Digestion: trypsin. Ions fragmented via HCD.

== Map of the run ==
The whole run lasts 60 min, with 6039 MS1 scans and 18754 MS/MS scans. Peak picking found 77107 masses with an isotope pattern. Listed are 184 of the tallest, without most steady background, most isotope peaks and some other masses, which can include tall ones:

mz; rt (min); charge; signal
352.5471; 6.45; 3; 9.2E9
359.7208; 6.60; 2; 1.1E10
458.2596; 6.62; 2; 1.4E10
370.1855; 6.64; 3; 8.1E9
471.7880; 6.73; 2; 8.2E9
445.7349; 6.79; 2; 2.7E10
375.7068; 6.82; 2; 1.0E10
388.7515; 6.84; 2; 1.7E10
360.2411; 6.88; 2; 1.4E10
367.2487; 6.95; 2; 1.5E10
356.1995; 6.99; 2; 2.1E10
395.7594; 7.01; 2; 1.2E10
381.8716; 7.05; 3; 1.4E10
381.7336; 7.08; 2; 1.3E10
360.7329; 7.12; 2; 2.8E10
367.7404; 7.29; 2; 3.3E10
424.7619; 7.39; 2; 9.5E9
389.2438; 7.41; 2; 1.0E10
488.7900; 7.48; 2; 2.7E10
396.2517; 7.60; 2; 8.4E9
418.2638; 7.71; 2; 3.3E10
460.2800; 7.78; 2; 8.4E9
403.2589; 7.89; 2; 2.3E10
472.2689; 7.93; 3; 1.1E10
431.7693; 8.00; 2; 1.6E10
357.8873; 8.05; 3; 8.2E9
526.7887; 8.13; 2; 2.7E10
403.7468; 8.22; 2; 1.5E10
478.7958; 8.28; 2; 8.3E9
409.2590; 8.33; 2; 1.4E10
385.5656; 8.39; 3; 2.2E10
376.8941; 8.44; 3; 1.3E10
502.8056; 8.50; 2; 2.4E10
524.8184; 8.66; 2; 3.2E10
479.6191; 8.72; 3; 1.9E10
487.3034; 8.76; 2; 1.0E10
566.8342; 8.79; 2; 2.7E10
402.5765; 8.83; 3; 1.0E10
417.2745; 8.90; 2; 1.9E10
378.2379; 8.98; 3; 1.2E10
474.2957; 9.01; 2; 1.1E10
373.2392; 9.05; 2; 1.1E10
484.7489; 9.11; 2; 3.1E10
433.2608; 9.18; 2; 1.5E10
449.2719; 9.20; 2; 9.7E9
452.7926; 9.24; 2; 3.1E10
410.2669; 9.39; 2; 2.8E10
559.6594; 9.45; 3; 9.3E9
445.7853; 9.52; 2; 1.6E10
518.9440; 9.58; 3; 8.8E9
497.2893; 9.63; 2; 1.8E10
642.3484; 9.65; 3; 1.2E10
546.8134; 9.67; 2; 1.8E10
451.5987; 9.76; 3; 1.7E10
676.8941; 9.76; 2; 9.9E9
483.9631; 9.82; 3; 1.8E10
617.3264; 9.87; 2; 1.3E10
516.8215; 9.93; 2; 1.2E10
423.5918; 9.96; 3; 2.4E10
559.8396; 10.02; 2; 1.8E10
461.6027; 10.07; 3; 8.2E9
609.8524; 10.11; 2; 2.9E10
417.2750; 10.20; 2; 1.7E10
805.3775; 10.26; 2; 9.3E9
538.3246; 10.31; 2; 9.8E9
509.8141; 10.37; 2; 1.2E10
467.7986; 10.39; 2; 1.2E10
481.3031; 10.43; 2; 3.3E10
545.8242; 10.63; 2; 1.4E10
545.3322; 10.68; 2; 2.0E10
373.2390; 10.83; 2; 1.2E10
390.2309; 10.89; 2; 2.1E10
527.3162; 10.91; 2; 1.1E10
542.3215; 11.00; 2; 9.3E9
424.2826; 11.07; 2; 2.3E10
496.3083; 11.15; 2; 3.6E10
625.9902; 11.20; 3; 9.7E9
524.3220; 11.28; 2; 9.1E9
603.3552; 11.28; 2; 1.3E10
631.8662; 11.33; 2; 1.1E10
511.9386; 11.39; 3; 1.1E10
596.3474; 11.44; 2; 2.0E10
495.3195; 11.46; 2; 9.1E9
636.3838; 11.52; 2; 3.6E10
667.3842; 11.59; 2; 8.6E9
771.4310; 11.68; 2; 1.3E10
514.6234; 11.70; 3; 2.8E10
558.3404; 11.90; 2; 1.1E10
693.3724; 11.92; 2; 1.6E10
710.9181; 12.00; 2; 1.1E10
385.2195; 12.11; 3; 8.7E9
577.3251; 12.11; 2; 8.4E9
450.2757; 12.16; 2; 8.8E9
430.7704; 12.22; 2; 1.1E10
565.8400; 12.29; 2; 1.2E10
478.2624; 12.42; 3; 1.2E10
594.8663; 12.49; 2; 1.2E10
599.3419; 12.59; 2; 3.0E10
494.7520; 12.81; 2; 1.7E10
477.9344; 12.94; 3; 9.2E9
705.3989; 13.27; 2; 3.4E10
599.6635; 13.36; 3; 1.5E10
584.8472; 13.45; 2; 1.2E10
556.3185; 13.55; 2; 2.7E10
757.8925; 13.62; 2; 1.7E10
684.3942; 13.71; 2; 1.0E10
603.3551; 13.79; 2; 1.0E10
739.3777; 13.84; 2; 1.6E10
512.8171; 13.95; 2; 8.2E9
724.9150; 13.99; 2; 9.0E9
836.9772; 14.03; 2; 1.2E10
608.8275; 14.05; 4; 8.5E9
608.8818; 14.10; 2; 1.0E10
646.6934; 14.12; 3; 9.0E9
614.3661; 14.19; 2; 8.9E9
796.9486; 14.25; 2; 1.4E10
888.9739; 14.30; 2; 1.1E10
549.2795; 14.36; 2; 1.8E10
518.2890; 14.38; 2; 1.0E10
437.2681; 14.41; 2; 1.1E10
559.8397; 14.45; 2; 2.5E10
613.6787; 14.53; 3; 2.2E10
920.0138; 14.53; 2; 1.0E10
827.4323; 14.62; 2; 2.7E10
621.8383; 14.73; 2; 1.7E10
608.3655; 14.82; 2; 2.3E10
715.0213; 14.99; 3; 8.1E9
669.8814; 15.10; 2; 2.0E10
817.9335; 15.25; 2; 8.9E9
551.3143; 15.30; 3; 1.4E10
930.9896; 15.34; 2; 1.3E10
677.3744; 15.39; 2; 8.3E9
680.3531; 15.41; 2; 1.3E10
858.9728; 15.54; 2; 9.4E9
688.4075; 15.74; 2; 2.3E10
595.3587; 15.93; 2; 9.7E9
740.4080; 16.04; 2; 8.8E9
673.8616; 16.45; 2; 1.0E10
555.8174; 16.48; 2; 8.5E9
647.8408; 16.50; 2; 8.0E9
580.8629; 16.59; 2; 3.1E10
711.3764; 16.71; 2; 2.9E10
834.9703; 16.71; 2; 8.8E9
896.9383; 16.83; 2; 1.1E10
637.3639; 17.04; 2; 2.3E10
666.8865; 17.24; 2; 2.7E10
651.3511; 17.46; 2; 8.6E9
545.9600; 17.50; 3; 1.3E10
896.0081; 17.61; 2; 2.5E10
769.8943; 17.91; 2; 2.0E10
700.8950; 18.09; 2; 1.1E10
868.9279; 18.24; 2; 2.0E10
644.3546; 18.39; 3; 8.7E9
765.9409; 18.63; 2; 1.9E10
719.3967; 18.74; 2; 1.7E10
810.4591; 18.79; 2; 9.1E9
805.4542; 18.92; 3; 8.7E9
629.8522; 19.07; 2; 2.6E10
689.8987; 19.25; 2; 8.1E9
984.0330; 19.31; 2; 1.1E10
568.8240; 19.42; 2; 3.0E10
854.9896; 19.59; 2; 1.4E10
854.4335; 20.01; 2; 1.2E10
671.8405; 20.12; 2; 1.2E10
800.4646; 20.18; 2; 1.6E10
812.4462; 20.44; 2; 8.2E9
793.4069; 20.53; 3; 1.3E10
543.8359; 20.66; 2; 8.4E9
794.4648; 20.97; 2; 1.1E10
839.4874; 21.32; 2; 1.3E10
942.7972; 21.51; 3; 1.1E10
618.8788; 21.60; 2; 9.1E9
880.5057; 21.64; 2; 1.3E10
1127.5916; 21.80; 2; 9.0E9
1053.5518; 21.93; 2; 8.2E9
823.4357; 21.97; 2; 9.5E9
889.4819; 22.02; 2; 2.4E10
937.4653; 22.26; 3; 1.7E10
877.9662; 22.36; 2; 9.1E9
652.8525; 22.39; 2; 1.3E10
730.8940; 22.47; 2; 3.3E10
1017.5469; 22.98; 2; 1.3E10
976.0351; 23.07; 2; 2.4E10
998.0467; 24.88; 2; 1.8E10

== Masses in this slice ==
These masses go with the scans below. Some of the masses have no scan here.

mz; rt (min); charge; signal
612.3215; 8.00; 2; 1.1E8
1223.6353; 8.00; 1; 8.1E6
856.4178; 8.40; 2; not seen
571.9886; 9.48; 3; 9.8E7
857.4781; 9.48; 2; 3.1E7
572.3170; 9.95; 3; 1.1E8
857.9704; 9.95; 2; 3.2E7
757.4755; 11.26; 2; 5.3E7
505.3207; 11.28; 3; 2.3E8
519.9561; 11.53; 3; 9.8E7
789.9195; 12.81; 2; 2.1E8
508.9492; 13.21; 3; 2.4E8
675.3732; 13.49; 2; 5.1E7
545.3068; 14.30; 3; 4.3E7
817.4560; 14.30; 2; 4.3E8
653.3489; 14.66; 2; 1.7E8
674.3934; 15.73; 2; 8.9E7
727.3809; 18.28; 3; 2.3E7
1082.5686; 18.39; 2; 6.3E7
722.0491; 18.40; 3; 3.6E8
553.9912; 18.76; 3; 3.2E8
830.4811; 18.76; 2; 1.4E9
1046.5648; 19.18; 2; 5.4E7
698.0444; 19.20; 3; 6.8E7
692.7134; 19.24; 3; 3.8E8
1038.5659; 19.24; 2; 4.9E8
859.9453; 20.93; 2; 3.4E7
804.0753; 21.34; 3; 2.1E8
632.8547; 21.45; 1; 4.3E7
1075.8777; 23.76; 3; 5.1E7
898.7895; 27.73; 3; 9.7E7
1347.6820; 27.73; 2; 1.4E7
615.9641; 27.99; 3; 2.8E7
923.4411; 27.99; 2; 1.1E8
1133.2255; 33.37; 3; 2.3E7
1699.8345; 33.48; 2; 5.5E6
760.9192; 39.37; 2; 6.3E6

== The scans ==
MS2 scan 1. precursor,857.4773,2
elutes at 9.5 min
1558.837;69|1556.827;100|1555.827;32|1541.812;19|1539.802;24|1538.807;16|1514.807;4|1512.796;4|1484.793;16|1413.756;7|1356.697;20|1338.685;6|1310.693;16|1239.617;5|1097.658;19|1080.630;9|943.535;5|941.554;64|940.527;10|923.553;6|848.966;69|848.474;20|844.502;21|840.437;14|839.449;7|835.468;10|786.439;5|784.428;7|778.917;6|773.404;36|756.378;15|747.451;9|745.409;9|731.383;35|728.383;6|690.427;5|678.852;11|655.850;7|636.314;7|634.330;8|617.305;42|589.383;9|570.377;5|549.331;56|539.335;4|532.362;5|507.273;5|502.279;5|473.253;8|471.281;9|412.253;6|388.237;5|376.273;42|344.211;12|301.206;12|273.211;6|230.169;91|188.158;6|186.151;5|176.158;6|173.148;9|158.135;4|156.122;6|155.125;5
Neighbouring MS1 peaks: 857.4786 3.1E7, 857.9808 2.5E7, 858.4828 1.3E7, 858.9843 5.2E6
Leading candidate: [TMT6plex]-ASNDRPPGTGGVK[TMT6plex] 99%
Assigned peaks: {"376.273": "y1", "532.362": "y3", "589.383": "y4", "690.427": "y5", "747.451": "y6", "844.502": "y7", "941.554": "y8", "471.281": "y8^2", "1097.658": "y9", "549.331": "y9^2", "1413.756": "y12", "301.206": "b1", "388.237": "b2", "502.279": "b3", "617.305": "b4", "773.404": "b5", "1239.617": "b11", "1338.685": "b12", "923.553": "y8-18", "1080.630": "y9-17", "756.378": "b5-17", "273.211": "a1", "745.409": "a5", "1310.693": "a12", "848.474": "p-18^2", "848.966": "p-17^2", "230.169": "intact tag"}

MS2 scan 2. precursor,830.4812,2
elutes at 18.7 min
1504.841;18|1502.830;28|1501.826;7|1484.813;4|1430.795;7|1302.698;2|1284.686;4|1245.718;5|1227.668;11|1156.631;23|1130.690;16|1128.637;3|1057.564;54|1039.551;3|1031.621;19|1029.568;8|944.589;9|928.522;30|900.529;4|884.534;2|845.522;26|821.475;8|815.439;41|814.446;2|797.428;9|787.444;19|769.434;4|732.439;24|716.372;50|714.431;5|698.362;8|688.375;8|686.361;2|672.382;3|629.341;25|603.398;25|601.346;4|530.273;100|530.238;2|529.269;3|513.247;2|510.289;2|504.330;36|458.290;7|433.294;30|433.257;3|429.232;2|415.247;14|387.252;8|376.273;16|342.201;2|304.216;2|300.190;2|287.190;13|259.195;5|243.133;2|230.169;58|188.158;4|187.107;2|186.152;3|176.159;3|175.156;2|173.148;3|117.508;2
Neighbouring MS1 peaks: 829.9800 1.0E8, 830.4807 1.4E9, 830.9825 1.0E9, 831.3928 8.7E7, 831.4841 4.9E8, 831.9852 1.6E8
Leading candidate: [TMT6plex]-GQDVSVLEVAGK[TMT6plex] 99%
Assigned peaks: {"376.273": "y1", "433.294": "y2", "504.330": "y3", "603.398": "y4", "732.439": "y5", "845.522": "y6", "944.589": "y7", "1031.621": "y8", "1130.690": "y9", "1245.718": "y10", "287.190": "b1", "415.247": "b2", "530.273": "b3", "629.341": "b4", "716.372": "b5", "815.439": "b6", "928.522": "b7", "1057.564": "b8", "1156.631": "b9", "1227.668": "b10", "1284.686": "b11", "714.431": "y5-18", "513.247": "b3-17", "698.362": "b5-18", "797.428": "b6-18", "1039.551": "b8-18", "259.195": "a1", "387.252": "a2", "601.346": "a4", "688.375": "a5", "787.444": "a6", "900.529": "a7", "1029.568": "a8", "1128.637": "a9", "821.475": "p-18^2", "187.107": "int. VS", "243.133": "int. LE", "300.190": "int. SVL", "342.201": "int. VLE", "429.232": "int. SVLE", "230.169": "intact tag"}

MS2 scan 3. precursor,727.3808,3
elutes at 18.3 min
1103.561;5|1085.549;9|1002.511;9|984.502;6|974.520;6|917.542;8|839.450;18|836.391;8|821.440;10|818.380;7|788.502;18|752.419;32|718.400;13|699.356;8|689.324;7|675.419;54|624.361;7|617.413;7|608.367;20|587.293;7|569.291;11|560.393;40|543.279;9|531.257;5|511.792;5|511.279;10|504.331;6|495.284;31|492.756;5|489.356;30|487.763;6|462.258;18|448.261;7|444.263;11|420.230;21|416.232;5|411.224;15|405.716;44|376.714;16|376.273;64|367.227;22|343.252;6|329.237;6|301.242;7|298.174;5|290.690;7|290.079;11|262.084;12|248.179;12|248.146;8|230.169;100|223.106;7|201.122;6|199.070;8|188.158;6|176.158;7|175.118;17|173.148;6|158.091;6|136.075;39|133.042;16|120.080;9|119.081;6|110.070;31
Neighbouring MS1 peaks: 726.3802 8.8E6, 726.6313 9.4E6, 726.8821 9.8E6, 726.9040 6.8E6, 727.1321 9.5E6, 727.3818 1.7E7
Leading candidate: unknown

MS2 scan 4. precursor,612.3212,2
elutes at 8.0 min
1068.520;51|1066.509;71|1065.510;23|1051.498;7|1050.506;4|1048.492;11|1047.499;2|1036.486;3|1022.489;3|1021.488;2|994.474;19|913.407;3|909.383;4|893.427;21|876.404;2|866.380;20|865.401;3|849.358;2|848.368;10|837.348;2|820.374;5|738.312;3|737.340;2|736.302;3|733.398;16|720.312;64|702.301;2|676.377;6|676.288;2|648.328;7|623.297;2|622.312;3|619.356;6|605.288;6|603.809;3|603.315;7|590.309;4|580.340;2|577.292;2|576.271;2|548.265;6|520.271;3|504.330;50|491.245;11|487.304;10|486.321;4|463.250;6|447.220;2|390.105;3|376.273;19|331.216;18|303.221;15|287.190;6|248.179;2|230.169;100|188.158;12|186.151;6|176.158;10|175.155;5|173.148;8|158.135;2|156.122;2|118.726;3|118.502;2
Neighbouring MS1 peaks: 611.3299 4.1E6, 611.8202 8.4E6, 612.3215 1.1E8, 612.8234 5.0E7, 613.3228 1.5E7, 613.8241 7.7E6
Leading candidate: [TMT6plex]-TC[Carbamidomethyl]GGDQK[TMT6plex] 99%
Assigned peaks: {"376.273": "y1", "504.330": "y2", "619.356": "y3", "676.377": "y4", "733.398": "y5", "893.427": "y6", "447.220": "y6^2", "331.216": "b1", "491.245": "b2", "548.265": "b3", "605.288": "b4", "720.312": "b5", "848.368": "b6", "486.321": "y2-18", "487.304": "y2-17", "876.404": "y6-17", "702.301": "b5-18", "303.221": "a1", "463.250": "a2", "520.271": "a3", "577.292": "a4", "820.374": "a6", "603.315": "p-18^2", "603.809": "p-17^2", "390.105": "int. C[Carbamidomethyl]GGD", "230.169": "intact tag"}

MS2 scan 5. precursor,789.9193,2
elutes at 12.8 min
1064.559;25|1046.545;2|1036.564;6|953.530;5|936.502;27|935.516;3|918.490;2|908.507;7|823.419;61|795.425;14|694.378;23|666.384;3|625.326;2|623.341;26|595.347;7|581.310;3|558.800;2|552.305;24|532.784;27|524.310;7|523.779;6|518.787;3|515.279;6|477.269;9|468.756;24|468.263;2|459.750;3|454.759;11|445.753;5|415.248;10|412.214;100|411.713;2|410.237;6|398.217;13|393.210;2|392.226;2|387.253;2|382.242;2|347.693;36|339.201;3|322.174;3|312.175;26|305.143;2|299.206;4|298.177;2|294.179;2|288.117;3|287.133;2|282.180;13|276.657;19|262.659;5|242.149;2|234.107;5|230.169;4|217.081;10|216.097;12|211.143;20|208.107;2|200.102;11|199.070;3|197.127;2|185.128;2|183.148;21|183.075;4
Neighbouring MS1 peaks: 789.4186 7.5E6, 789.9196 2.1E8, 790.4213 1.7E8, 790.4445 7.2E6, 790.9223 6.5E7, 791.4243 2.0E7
Leading candidate: [TMT6plex]-GQHAAEIQPLAQS 99%
Assigned peaks: {"234.107": "y2", "305.143": "y3", "515.279": "y5", "415.248": "b2", "552.305": "b3", "623.341": "b4", "694.378": "b5", "823.419": "b6", "412.214": "b6^2", "936.502": "b7", "468.756": "b7^2", "1064.559": "b8", "532.784": "b8^2", "581.310": "b9^2", "216.097": "y2-18", "217.081": "y2-17", "287.133": "y3-18", "288.117": "y3-17", "625.326": "y6-18", "398.217": "b2-17", "918.490": "b7-18", "459.750": "b7-18^2", "1046.545": "b8-18", "523.779": "b8-18^2", "387.253": "a2", "524.310": "a3", "595.347": "a4", "666.384": "a5", "795.425": "a6", "908.507": "a7", "1036.564": "a8", "183.148": "int. PL-28", "185.128": "int. LA", "200.102": "int. AQ", "211.143": "int. PL", "242.149": "int. IQ", "282.180": "int. PLA", "339.201": "int. IQP", "410.237": "int. QPLA", "230.169": "intact tag"}

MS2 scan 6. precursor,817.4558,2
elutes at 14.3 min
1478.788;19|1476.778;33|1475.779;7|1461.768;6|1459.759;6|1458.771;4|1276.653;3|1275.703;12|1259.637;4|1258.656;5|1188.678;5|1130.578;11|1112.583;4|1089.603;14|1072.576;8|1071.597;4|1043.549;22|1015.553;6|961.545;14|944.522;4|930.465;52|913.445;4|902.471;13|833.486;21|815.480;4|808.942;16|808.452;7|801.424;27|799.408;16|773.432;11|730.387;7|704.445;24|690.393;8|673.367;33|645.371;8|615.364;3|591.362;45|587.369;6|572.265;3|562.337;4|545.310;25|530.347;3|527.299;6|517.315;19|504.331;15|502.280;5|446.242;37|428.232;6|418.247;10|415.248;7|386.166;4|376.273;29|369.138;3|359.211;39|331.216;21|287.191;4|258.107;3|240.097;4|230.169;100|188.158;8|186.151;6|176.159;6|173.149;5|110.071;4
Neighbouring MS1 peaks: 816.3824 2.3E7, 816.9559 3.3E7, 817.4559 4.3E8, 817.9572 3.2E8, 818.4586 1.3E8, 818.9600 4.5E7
Leading candidate: [TMT6plex]-ESVQQEISQK[TMT6plex] 99%
Assigned peaks: {"376.273": "y1", "504.331": "y2", "591.362": "y3", "704.445": "y4", "833.486": "y5", "961.545": "y6", "1089.603": "y7", "1188.678": "y8", "1275.703": "y9", "359.211": "b1", "446.242": "b2", "545.310": "b3", "673.367": "b4", "801.424": "b5", "930.465": "b6", "1043.549": "b7", "1130.578": "b8", "815.480": "y5-18", "944.522": "y6-17", "1071.597": "y7-18", "1072.576": "y7-17", "428.232": "b2-18", "527.299": "b3-18", "913.445": "b6-17", "331.216": "a1", "418.247": "a2", "517.315": "a3", "645.371": "a4", "773.432": "a5", "902.471": "a6", "1015.553": "a7", "808.452": "p-18^2", "808.942": "p-17^2", "240.097": "int. QE-18", "258.107": "int. QE", "386.166": "int. QQE", "230.169": "intact tag"}

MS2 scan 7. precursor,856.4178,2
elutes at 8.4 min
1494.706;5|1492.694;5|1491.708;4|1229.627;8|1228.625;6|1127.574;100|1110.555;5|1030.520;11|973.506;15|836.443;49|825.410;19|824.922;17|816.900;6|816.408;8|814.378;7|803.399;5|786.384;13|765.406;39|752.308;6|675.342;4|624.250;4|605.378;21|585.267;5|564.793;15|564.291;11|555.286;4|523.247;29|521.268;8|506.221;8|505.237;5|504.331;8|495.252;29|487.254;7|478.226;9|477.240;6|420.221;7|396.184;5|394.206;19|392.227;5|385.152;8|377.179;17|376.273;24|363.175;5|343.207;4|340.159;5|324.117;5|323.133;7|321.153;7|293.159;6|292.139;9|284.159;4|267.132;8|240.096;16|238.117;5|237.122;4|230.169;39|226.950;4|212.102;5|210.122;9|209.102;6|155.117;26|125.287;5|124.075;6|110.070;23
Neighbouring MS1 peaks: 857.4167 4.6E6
Leading candidate: not identified

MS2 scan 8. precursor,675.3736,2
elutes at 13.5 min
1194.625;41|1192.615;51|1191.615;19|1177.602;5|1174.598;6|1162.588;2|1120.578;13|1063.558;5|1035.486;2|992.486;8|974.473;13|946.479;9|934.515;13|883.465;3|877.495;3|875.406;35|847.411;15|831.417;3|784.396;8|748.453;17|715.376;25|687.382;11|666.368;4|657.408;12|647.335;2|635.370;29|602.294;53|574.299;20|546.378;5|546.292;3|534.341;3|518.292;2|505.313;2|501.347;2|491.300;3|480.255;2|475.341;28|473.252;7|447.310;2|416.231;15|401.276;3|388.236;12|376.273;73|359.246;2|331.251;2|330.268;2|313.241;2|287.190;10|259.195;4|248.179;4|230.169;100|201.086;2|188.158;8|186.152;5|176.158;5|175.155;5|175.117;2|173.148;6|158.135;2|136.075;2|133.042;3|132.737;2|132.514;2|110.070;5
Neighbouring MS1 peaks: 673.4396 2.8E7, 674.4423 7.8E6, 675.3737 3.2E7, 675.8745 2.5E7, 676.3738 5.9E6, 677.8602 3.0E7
Leading candidate: [TMT6plex]-GEGEIC[Carbamidomethyl]VK[TMT6plex] 99%
Assigned peaks: {"376.273": "y1", "475.341": "y2", "635.370": "y3", "748.453": "y4", "877.495": "y5", "934.515": "y6", "1063.558": "y7", "287.190": "b1", "416.231": "b2", "473.252": "b3", "602.294": "b4", "715.376": "b5", "875.406": "b6", "974.473": "b7", "359.246": "y1-17", "259.195": "a1", "388.236": "a2", "574.299": "a4", "687.382": "a5", "847.411": "a6", "946.479": "a7", "666.368": "p-18^2", "133.042": "immonium C(cam)", "230.169": "intact tag"}

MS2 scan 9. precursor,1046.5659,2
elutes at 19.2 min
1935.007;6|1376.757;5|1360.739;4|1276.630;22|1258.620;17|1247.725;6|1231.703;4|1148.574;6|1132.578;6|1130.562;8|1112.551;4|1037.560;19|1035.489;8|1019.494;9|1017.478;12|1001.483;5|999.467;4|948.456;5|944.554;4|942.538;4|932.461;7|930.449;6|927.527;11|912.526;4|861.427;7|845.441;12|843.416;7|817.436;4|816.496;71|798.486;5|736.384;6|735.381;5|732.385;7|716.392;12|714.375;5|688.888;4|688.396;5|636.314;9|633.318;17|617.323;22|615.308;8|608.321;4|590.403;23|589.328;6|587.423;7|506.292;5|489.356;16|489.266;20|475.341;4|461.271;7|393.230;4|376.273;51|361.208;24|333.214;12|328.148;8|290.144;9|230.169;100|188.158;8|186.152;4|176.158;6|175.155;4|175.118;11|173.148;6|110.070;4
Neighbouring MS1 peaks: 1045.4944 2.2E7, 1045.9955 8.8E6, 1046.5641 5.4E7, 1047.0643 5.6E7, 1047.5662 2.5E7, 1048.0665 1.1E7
Leading candidate: [TMT6plex]-M[Oxidation]QQVESSLQPETLK[TMT6plex] 99%
Assigned peaks: {"376.273": "y1", "489.356": "y2", "590.403": "y3", "816.496": "y5", "944.554": "y6", "1231.703": "y9", "1360.739": "y10", "633.318": "b3", "732.385": "b4", "861.427": "b5", "948.456": "b6", "1035.489": "b7", "1148.574": "b8", "1276.630": "b9", "798.486": "y5-18", "927.527": "y6-17", "615.308": "b3-18", "714.375": "b4-18", "843.416": "b5-18", "930.449": "b6-18", "1017.478": "b7-18", "1130.562": "b8-18", "1258.620": "b9-18", "1037.560": "p-18^2", "328.148": "int. PET", "230.169": "intact tag"}

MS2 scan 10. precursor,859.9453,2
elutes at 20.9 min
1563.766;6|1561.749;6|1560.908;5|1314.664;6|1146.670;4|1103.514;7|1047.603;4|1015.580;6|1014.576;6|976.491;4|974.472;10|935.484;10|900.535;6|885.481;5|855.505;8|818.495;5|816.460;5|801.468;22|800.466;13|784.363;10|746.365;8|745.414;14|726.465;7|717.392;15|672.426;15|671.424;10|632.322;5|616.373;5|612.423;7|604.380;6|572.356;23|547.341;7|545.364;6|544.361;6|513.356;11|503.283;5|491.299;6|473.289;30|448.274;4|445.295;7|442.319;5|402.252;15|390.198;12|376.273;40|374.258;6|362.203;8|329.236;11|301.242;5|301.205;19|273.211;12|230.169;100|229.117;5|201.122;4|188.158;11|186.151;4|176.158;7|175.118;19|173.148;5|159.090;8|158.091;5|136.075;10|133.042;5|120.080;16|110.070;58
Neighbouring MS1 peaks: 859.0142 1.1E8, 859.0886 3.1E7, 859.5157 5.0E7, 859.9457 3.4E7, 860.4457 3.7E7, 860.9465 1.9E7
Leading candidate: [TMT6plex]-C[Carbamidomethyl]IENLDELQSLR 90%
Assigned peaks: {"175.118": "y1", "616.373": "y5", "745.414": "y6", "390.198": "b1", "503.283": "b2", "632.322": "b3", "746.365": "b4", "974.472": "b6", "1103.514": "b7", "158.091": "y1-17", "362.203": "a1", "133.042": "immonium C(cam)", "230.169": "intact tag"}

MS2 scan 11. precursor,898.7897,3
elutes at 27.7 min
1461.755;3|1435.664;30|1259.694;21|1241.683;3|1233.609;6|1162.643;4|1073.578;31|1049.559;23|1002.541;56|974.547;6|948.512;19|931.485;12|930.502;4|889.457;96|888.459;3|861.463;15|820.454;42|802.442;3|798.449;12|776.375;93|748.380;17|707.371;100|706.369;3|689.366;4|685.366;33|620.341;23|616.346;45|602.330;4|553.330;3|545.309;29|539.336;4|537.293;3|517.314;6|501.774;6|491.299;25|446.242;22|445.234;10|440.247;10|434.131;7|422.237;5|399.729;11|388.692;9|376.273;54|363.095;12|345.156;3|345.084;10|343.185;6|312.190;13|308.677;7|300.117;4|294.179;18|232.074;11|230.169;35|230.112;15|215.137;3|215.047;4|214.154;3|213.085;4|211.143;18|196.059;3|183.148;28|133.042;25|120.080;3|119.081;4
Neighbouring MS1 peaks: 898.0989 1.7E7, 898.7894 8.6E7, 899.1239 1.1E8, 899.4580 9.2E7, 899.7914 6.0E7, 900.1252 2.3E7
Leading candidate: [TMT6plex]-SEVAC[Carbamidomethyl]LLAC[Carbamidomethyl]SDPLTQISEDK[TMT6plex] 99%
Assigned peaks: {"376.273": "y1", "491.299": "y2", "620.341": "y3", "707.371": "y4", "820.454": "y5", "948.512": "y6", "1049.559": "y7", "1162.643": "y8", "1259.694": "y9", "1461.755": "y11", "446.242": "b2", "545.309": "b3", "616.346": "b4", "776.375": "b5", "889.457": "b6", "1002.541": "b7", "1073.578": "b8", "1233.609": "b9", "1435.664": "b11", "602.330": "y3-18", "689.366": "y4-18", "802.442": "y5-18", "930.502": "y6-18", "931.485": "y6-17", "1241.683": "y9-18", "517.314": "a3", "748.380": "a5", "861.463": "a6", "974.547": "a7", "183.148": "int. PL-28", "211.143": "int. PL", "213.085": "int. DP", "215.137": "int. LT", "230.112": "int. TQ", "232.074": "int. AC[Carbamidomethyl]", "294.179": "int. PLT-18", "300.117": "int. SDP", "312.190": "int. PLT", "345.084": "int. C[Carbamidomethyl]SD-18", "345.156": "int. AC[Carbamidomethyl]L", "363.095": "int. C[Carbamidomethyl]SD", "434.131": "int. AC[Carbamidomethyl]SD", "440.247": "int. PLTQ", "553.330": "int. PLTQI", "133.042": "immonium C(cam)", "230.169": "intact tag"}

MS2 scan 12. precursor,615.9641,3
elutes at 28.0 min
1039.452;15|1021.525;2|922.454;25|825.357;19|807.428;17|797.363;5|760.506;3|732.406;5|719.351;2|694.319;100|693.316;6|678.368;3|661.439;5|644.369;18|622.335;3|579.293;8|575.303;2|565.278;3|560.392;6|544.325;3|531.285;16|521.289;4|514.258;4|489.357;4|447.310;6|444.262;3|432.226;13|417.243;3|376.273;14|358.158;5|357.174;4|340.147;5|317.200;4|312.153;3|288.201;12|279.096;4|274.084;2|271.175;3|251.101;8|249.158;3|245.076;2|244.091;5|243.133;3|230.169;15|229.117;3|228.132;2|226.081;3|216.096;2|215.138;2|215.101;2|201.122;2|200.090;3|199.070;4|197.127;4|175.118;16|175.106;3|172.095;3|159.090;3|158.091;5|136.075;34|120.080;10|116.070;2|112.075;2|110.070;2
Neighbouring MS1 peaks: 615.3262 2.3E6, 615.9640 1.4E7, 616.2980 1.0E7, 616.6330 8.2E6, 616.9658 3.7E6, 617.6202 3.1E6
Leading candidate: [TMT6plex]-SDFDMVDYLNELR 99%
Assigned peaks: {"175.118": "y1", "288.201": "y2", "417.243": "y3", "531.285": "y4", "644.369": "y5", "807.428": "y6", "922.454": "y7", "1021.525": "y8", "317.200": "b1", "432.226": "b2", "579.293": "b3", "694.319": "b4", "825.357": "b5", "1039.452": "b7", "158.091": "y1-17", "271.175": "y2-17", "514.258": "y4-17", "797.363": "a5", "215.101": "int. VD", "215.138": "int. EL-28", "216.096": "int. NE-28", "226.081": "int. NE-18", "228.132": "int. LN", "243.133": "int. EL", "244.091": "int. NE", "251.101": "int. DY-28", "279.096": "int. DY", "357.174": "int. LNE", "120.080": "immonium F", "136.075": "immonium Y", "230.169": "intact tag"}

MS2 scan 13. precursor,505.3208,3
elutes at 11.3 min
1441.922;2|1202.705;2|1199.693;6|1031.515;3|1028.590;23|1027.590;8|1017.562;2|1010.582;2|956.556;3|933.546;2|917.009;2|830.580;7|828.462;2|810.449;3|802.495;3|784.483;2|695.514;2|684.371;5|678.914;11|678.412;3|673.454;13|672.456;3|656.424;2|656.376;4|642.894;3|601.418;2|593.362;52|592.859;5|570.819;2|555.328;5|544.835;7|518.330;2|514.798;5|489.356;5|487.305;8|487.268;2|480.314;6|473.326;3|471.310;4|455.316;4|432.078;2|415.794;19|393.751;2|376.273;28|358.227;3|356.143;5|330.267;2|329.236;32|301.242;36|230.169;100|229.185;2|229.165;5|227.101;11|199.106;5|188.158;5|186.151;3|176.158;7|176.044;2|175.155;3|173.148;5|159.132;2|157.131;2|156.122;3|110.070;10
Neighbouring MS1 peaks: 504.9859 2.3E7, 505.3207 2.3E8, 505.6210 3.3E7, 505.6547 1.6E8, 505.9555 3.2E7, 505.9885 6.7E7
Leading candidate: [TMT6plex]-VPEEPK[TMT6plex]K[TMT6plex] 95%
Assigned peaks: {"376.273": "y1", "830.580": "y3", "415.794": "y3^2", "480.314": "y4^2", "544.835": "y5^2", "593.362": "y6^2", "329.236": "b1", "555.328": "b3", "684.371": "b4", "471.310": "y4-18^2", "301.242": "a1", "656.376": "a4", "356.143": "int. PEE", "810.449": "int. PEEPK[TMT6plex]", "230.169": "intact tag"}

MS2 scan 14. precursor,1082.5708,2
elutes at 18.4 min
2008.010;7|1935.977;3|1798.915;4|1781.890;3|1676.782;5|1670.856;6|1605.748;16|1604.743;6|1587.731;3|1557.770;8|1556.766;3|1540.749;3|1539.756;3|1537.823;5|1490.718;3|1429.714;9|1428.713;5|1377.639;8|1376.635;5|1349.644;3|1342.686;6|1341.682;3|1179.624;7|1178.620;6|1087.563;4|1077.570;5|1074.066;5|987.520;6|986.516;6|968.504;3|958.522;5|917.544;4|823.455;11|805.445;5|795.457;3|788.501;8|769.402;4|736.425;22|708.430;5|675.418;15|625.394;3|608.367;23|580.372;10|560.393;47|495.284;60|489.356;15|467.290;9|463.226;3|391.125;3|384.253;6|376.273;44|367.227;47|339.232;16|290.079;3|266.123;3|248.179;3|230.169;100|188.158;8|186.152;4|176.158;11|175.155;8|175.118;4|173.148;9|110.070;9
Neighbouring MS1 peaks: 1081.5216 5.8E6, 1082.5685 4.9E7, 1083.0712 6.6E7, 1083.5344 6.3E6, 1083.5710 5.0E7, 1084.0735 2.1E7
Leading candidate: [TMT6plex]-HQIQSYTC[Carbamidomethyl]EIDALK[TMT6plex] 99%
Assigned peaks: {"376.273": "y1", "489.356": "y2", "560.393": "y3", "675.418": "y4", "788.501": "y5", "917.544": "y6", "1077.570": "y7", "1178.620": "y8", "1341.682": "y9", "1428.713": "y10", "1556.766": "y11", "367.227": "b1", "495.284": "b2", "608.367": "b3", "736.425": "b4", "823.455": "b5", "986.516": "b6", "1087.563": "b7", "1376.635": "b9", "1604.743": "b11", "1539.756": "y11-17", "805.445": "b5-18", "968.504": "b6-18", "1587.731": "b11-17", "339.232": "a1", "467.290": "a2", "580.372": "a3", "708.430": "a4", "795.457": "a5", "958.522": "a6", "290.079": "int. C[Carbamidomethyl]E", "391.125": "int. TC[Carbamidomethyl]E", "110.070": "immonium H", "230.169": "intact tag", "987.520": "b6 13C", "1179.624": "y8 13C", "1377.639": "b9 13C", "1429.714": "y10 13C", "1540.749": "y11-17 13C"}

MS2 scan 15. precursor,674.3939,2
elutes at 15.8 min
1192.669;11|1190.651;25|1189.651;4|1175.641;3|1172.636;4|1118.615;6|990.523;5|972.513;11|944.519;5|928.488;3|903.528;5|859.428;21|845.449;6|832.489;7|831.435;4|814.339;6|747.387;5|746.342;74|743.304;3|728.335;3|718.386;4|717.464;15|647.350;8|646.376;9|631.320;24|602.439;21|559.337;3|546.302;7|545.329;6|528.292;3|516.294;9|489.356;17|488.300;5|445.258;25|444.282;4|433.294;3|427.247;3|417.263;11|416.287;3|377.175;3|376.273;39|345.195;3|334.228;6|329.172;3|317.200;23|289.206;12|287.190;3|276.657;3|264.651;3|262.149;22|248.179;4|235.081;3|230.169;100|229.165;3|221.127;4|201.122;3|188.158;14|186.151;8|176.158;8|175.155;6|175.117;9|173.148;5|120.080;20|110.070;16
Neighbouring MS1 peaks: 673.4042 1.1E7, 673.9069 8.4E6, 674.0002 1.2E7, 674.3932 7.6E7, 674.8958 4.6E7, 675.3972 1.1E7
Leading candidate: [TMT6plex]-SQADDLLK[TMT6plex] 99%
Assigned peaks: {"376.273": "y1", "489.356": "y2", "602.439": "y3", "717.464": "y4", "832.489": "y5", "903.528": "y6", "317.200": "b1", "445.258": "b2", "516.294": "b3", "631.320": "b4", "746.342": "b5", "859.428": "b6", "972.513": "b7", "427.247": "b2-18", "728.335": "b5-18", "289.206": "a1", "417.263": "a2", "488.300": "a3", "831.435": "a6", "944.519": "a7", "230.169": "intact tag"}

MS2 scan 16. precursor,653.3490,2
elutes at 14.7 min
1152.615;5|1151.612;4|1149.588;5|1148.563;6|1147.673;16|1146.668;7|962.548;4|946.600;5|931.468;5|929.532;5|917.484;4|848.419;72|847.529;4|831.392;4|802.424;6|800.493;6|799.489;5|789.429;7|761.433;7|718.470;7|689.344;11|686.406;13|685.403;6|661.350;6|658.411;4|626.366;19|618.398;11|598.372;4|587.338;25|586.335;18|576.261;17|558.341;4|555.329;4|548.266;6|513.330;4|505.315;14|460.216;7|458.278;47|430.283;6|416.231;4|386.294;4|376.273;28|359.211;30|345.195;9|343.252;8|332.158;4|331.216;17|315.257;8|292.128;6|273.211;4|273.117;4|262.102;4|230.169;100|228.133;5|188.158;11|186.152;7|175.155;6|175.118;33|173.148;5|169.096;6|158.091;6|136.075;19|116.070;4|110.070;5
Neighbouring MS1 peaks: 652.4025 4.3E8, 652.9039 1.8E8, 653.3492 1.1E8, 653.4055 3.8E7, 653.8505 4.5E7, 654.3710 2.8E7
Leading candidate: [TMT6plex]-LDPAYQVDR 99%
Assigned peaks: {"175.118": "y1", "848.419": "y7", "343.252": "b1", "458.278": "b2", "555.329": "b3", "626.366": "b4", "789.429": "b5", "917.484": "b6", "158.091": "y1-17", "273.117": "y2-17", "332.158": "y5-17^2", "831.392": "y7-17", "315.257": "a1", "430.283": "a2", "598.372": "a4", "761.433": "a5", "460.216": "int. PAYQ", "136.075": "immonium Y", "230.169": "intact tag"}

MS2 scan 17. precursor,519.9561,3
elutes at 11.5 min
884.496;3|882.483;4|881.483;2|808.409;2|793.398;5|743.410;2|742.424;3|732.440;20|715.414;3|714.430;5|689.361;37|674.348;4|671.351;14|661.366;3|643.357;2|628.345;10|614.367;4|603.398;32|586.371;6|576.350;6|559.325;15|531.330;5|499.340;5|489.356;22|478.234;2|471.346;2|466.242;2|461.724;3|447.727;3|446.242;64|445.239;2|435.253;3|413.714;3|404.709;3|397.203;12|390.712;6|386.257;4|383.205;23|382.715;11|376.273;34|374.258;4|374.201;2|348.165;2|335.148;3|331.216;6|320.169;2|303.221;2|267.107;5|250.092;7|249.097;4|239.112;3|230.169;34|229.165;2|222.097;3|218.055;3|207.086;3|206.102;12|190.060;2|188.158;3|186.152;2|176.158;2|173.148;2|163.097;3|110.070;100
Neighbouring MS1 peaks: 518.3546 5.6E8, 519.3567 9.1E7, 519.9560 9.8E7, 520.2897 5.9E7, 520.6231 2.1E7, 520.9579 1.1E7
Leading candidate: unidentified

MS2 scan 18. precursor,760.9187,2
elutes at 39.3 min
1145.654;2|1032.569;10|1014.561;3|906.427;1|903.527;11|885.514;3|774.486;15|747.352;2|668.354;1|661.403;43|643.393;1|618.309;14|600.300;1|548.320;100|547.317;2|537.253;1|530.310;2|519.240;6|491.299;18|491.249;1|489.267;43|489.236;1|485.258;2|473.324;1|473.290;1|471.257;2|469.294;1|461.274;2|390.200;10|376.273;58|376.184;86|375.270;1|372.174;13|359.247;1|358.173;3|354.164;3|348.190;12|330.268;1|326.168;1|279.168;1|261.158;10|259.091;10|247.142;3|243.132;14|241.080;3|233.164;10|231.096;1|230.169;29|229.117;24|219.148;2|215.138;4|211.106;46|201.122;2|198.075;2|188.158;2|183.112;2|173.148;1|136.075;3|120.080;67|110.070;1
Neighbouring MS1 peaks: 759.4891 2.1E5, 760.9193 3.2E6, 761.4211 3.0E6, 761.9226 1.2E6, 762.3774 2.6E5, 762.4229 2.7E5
Leading candidate: [Acetyl]-SVFLEELLGDK[TMT6plex] 99%
Assigned peaks: {"376.273": "y1", "491.299": "y2", "548.320": "y3", "661.403": "y4", "774.486": "y5", "903.527": "y6", "1032.569": "y7", "1145.654": "y8", "229.117": "b2", "376.184": "b3", "489.267": "b4", "618.309": "b5", "747.352": "b6", "359.247": "y1-17", "473.290": "y2-18", "530.310": "y3-18", "643.393": "y4-18", "885.514": "y6-18", "1014.561": "y7-18", "211.106": "b2-18", "358.173": "b3-18", "471.257": "b4-18", "600.300": "b5-18", "201.122": "a2", "348.190": "a3", "461.274": "a4", "215.138": "int. LE-28", "219.148": "int. VF-28", "231.096": "int. EE-28", "233.164": "int. FL-28", "241.080": "int. EE-18", "243.132": "int. LE", "247.142": "int. VF", "259.091": "int. EE", "261.158": "int. FL", "354.164": "int. LEE-18", "372.174": "int. LEE", "390.200": "int. FLE", "485.258": "int. LEEL", "519.240": "int. FLEE", "120.080": "immonium F", "230.169": "intact tag"}

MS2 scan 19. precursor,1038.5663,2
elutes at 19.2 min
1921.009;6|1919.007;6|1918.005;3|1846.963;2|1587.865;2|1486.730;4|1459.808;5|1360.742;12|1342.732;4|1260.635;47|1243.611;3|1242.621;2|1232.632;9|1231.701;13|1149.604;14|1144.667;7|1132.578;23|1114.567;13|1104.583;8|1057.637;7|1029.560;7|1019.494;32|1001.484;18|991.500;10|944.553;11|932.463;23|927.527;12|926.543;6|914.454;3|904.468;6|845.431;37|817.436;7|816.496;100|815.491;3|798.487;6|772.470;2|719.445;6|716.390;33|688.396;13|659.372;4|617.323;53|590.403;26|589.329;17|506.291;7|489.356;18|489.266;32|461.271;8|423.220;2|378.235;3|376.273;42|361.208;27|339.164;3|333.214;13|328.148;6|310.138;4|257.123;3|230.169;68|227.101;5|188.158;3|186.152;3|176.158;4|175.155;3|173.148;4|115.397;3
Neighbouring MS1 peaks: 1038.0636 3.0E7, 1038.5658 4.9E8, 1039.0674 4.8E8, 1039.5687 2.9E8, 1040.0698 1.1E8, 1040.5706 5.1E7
Compared with scan 9, this peptide measures about 16.00 Da lighter. Shared peaks include scan 9's y1, y2, y3, y5, y6, y9 and y10. Shifted by that mass: scan 9's b3 to 617.323, b4 to 716.390, b5 to 845.431, b6 to 932.463, b7 to 1019.494.
Leading candidate: [TMT6plex]-MQQVESSLQPETLK[TMT6plex] 99%
Assigned peaks: {"376.273": "y1", "489.356": "y2", "590.403": "y3", "719.445": "y4", "816.496": "y5", "944.553": "y6", "1057.637": "y7", "1144.667": "y8", "1231.701": "y9", "1360.742": "y10", "1459.808": "y11", "1587.865": "y12", "361.208": "b1", "489.266": "b2", "617.323": "b3", "716.390": "b4", "845.431": "b5", "932.463": "b6", "1019.494": "b7", "1132.578": "b8", "1260.635": "b9", "1486.730": "b11", "798.487": "y5-18", "926.543": "y6-18", "927.527": "y6-17", "1342.732": "y10-18", "914.454": "b6-18", "1001.484": "b7-18", "1114.567": "b8-18", "1242.621": "b9-18", "1243.611": "b9-17", "333.214": "a1", "461.271": "a2", "589.329": "a3", "688.396": "a4", "817.436": "a5", "904.468": "a6", "991.500": "a7", "1104.583": "a8", "1029.560": "p-18^2", "227.101": "int. PE", "257.123": "int. QQ", "310.138": "int. PET-18", "328.148": "int. PET", "230.169": "intact tag"}

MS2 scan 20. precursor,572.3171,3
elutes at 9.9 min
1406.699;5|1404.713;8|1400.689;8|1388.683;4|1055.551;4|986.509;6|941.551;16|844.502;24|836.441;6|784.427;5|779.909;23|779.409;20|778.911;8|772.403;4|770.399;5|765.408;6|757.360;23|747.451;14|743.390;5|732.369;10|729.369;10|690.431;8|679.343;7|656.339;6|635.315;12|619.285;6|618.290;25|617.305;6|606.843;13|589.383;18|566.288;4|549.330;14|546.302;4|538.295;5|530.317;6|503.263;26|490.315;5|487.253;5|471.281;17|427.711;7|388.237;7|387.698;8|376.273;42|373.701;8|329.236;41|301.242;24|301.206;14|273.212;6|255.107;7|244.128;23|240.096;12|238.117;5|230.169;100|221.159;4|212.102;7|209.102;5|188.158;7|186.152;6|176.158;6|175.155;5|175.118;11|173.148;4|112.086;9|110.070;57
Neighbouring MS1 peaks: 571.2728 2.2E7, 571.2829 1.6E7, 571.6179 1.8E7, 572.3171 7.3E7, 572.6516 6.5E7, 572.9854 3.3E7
Against scan 1, this peptide measures about 0.99 Da heavier. Shared peaks include scan 1's y1, y4, y5, y6, y7, y8, y8^2 and y9^2. Shifted by that mass: scan 1's b3 to 503.263, b4 to 618.290.
Leading candidate: [TMT6plex]-ASN[Deamidated]DRPPGTGGVK[TMT6plex] 99%
Assigned peaks: {"376.273": "y1", "589.383": "y4", "690.431": "y5", "747.451": "y6", "844.502": "y7", "941.551": "y8", "471.281": "y8^2", "549.330": "y9^2", "606.843": "y10^2", "301.206": "b1", "388.237": "b2", "503.263": "b3", "618.290": "b4", "387.698": "b5^2", "757.360": "b5-17", "427.711": "b6-17^2", "273.212": "a1", "112.086": "immonium R-17", "230.169": "intact tag"}

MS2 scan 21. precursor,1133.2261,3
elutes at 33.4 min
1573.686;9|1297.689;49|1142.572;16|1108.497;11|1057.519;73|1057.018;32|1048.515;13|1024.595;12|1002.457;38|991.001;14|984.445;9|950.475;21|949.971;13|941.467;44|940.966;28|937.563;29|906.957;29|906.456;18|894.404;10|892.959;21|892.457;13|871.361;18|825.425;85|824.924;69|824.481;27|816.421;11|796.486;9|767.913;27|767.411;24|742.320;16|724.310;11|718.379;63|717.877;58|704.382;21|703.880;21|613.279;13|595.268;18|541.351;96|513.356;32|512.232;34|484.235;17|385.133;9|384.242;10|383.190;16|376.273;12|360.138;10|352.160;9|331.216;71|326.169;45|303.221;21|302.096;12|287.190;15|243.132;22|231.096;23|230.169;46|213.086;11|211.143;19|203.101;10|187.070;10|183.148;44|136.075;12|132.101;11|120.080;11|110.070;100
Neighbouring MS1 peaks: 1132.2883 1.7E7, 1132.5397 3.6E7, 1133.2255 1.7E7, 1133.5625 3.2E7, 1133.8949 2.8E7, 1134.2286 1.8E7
Leading candidate: [TMT6plex]-TPIPWLSSGEHVDYSVDIGIPLDGETEEL 99%
Assigned peaks: {"132.101": "y1", "1002.457": "y9", "331.216": "b1", "541.351": "b3", "824.481": "b5", "937.563": "b6", "1024.595": "b7", "1297.689": "b10", "717.877": "b11^2", "767.411": "b12^2", "824.924": "b13^2", "906.456": "b14^2", "949.971": "b15^2", "1057.018": "b17^2", "243.132": "y2-18", "984.445": "y9-18", "940.966": "b15-18^2", "303.221": "a1", "513.356": "a3", "796.486": "a5", "183.148": "int. PI-28", "187.070": "int. GE", "203.101": "int. ET-28", "211.143": "int. PI", "213.086": "int. ET-18", "231.096": "int. ET", "302.096": "int. DGE", "326.169": "int. PLD", "352.160": "int. HVD", "360.138": "int. ETE", "383.190": "int. PLDG", "512.232": "int. PLDGE", "613.279": "int. PLDGET", "110.070": "immonium H", "136.075": "immonium Y", "230.169": "intact tag", "718.379": "b11^2 13C", "767.913": "b12^2 13C", "825.425": "b13^2 13C", "906.957": "b14^2 13C", "941.467": "b15-18^2 13C", "950.475": "b15^2 13C", "1057.519": "b17^2 13C"}

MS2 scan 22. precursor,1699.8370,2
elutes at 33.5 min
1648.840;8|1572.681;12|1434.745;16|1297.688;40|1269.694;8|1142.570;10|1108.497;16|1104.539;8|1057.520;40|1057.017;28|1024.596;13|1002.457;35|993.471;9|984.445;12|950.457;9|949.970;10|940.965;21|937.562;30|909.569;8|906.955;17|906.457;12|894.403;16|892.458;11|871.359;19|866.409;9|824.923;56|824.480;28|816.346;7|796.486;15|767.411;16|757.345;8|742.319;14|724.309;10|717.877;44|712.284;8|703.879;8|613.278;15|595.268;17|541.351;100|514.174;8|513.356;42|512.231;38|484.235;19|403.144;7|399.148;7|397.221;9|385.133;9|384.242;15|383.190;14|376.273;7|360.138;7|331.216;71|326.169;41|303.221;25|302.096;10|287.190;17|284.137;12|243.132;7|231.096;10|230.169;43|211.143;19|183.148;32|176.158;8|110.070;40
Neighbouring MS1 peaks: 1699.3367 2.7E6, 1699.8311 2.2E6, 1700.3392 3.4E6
Leading candidate: [TMT6plex]-TPIPWLSSGEHVDYSVDIGIPLDGETEEL via the M+1 peak 90%
Assigned peaks: {"1002.457": "y9", "331.216": "b1", "541.351": "b3", "824.480": "b5", "937.562": "b6", "1024.596": "b7", "1297.688": "b10", "1434.745": "b11", "1648.840": "b13", "906.457": "b14^2", "949.970": "b15^2", "1057.017": "b17^2", "243.132": "y2-18", "984.445": "y9-18", "940.965": "b15-18^2", "303.221": "a1", "513.356": "a3", "796.486": "a5", "909.569": "a6", "1269.694": "a10", "183.148": "int. PI-28", "211.143": "int. PI", "231.096": "int. ET", "284.137": "int. PW", "302.096": "int. DGE", "326.169": "int. PLD", "360.138": "int. ETE", "383.190": "int. PLDG", "397.221": "int. IPW", "403.144": "int. DGET", "512.231": "int. PLDGE", "613.278": "int. PLDGET", "110.070": "immonium H", "230.169": "intact tag", "906.955": "b14^2 13C", "1057.520": "b17^2 13C"}

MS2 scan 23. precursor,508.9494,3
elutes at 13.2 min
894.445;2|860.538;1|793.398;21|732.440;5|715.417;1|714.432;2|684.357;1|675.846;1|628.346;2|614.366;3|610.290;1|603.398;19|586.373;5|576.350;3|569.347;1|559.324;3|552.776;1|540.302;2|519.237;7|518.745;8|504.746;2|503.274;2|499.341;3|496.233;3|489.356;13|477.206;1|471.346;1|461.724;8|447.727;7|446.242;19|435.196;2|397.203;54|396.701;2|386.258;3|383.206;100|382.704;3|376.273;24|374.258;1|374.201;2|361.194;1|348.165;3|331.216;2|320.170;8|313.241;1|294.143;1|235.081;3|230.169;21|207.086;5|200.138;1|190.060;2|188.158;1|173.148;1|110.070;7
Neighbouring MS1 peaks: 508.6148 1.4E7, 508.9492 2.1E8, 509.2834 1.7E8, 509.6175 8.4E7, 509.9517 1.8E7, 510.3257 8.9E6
Leading candidate: [TMT6plex]-TDLN[Ammonia-loss]HENLK[TMT6plex] 75%; alternatively something unlisted 25%
Assigned peaks: {"376.273": "y1", "489.356": "y2", "603.398": "y3", "732.440": "y4", "540.302": "y7^2", "331.216": "b1", "446.242": "b2", "559.324": "b3", "793.398": "b5", "397.203": "b5^2", "461.724": "b6^2", "518.745": "b7^2", "471.346": "y2-18", "586.373": "y3-17", "714.432": "y4-18", "715.417": "y4-17", "503.274": "p-17^3", "207.086": "int. N[Ammonia-loss]H-28", "235.081": "int. N[Ammonia-loss]H", "348.165": "int. LN[Ammonia-loss]H", "477.206": "int. LN[Ammonia-loss]HE", "110.070": "immonium H", "230.169": "intact tag"}

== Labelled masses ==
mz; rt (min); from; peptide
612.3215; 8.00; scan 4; [TMT6plex]-TC[Carbamidomethyl]GGDQK[TMT6plex]
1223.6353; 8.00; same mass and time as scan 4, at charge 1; [TMT6plex]-TC[Carbamidomethyl]GGDQK[TMT6plex]
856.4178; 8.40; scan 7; unlabelled
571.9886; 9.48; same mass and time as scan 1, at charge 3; [TMT6plex]-ASNDRPPGTGGVK[TMT6plex]
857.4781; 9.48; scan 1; [TMT6plex]-ASNDRPPGTGGVK[TMT6plex]
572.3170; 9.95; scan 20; [TMT6plex]-ASN[Deamidated]DRPPGTGGVK[TMT6plex]
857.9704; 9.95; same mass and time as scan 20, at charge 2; [TMT6plex]-ASN[Deamidated]DRPPGTGGVK[TMT6plex]
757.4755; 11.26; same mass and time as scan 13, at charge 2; [TMT6plex]-VPEEPK[TMT6plex]K[TMT6plex]
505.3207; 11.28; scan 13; [TMT6plex]-VPEEPK[TMT6plex]K[TMT6plex]
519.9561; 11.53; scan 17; unlabelled
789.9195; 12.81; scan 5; [TMT6plex]-GQHAAEIQPLAQS
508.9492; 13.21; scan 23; [TMT6plex]-TDLN[Ammonia-loss]HENLK[TMT6plex] (uncertain)
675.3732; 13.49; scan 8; [TMT6plex]-GEGEIC[Carbamidomethyl]VK[TMT6plex]
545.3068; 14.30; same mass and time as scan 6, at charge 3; [TMT6plex]-ESVQQEISQK[TMT6plex]
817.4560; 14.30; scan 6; [TMT6plex]-ESVQQEISQK[TMT6plex]
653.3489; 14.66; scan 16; [TMT6plex]-LDPAYQVDR
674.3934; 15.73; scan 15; [TMT6plex]-SQADDLLK[TMT6plex]
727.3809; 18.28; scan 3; unlabelled
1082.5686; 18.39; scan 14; [TMT6plex]-HQIQSYTC[Carbamidomethyl]EIDALK[TMT6plex]
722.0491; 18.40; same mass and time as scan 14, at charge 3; [TMT6plex]-HQIQSYTC[Carbamidomethyl]EIDALK[TMT6plex]
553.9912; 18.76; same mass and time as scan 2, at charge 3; [TMT6plex]-GQDVSVLEVAGK[TMT6plex]
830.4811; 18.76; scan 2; [TMT6plex]-GQDVSVLEVAGK[TMT6plex]
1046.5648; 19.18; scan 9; [TMT6plex]-M[Oxidation]QQVESSLQPETLK[TMT6plex]
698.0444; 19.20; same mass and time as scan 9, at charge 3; [TMT6plex]-M[Oxidation]QQVESSLQPETLK[TMT6plex]
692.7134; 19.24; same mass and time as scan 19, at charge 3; [TMT6plex]-MQQVESSLQPETLK[TMT6plex]
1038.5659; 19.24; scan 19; [TMT6plex]-MQQVESSLQPETLK[TMT6plex]
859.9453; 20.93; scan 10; [TMT6plex]-C[Carbamidomethyl]IENLDELQSLR
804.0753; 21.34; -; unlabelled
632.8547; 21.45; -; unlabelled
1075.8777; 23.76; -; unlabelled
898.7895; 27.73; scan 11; [TMT6plex]-SEVAC[Carbamidomethyl]LLAC[Carbamidomethyl]SDPLTQISEDK[TMT6plex]
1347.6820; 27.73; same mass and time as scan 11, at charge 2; [TMT6plex]-SEVAC[Carbamidomethyl]LLAC[Carbamidomethyl]SDPLTQISEDK[TMT6plex]
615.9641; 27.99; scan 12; [TMT6plex]-SDFDMVDYLNELR
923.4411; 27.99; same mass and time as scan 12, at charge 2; [TMT6plex]-SDFDMVDYLNELR
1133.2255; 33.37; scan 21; [TMT6plex]-TPIPWLSSGEHVDYSVDIGIPLDGETEEL
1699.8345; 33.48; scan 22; [TMT6plex]-TPIPWLSSGEHVDYSVDIGIPLDGETEEL via the M+1 peak
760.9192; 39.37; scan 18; [Acetyl]-SVFLEELLGDK[TMT6plex]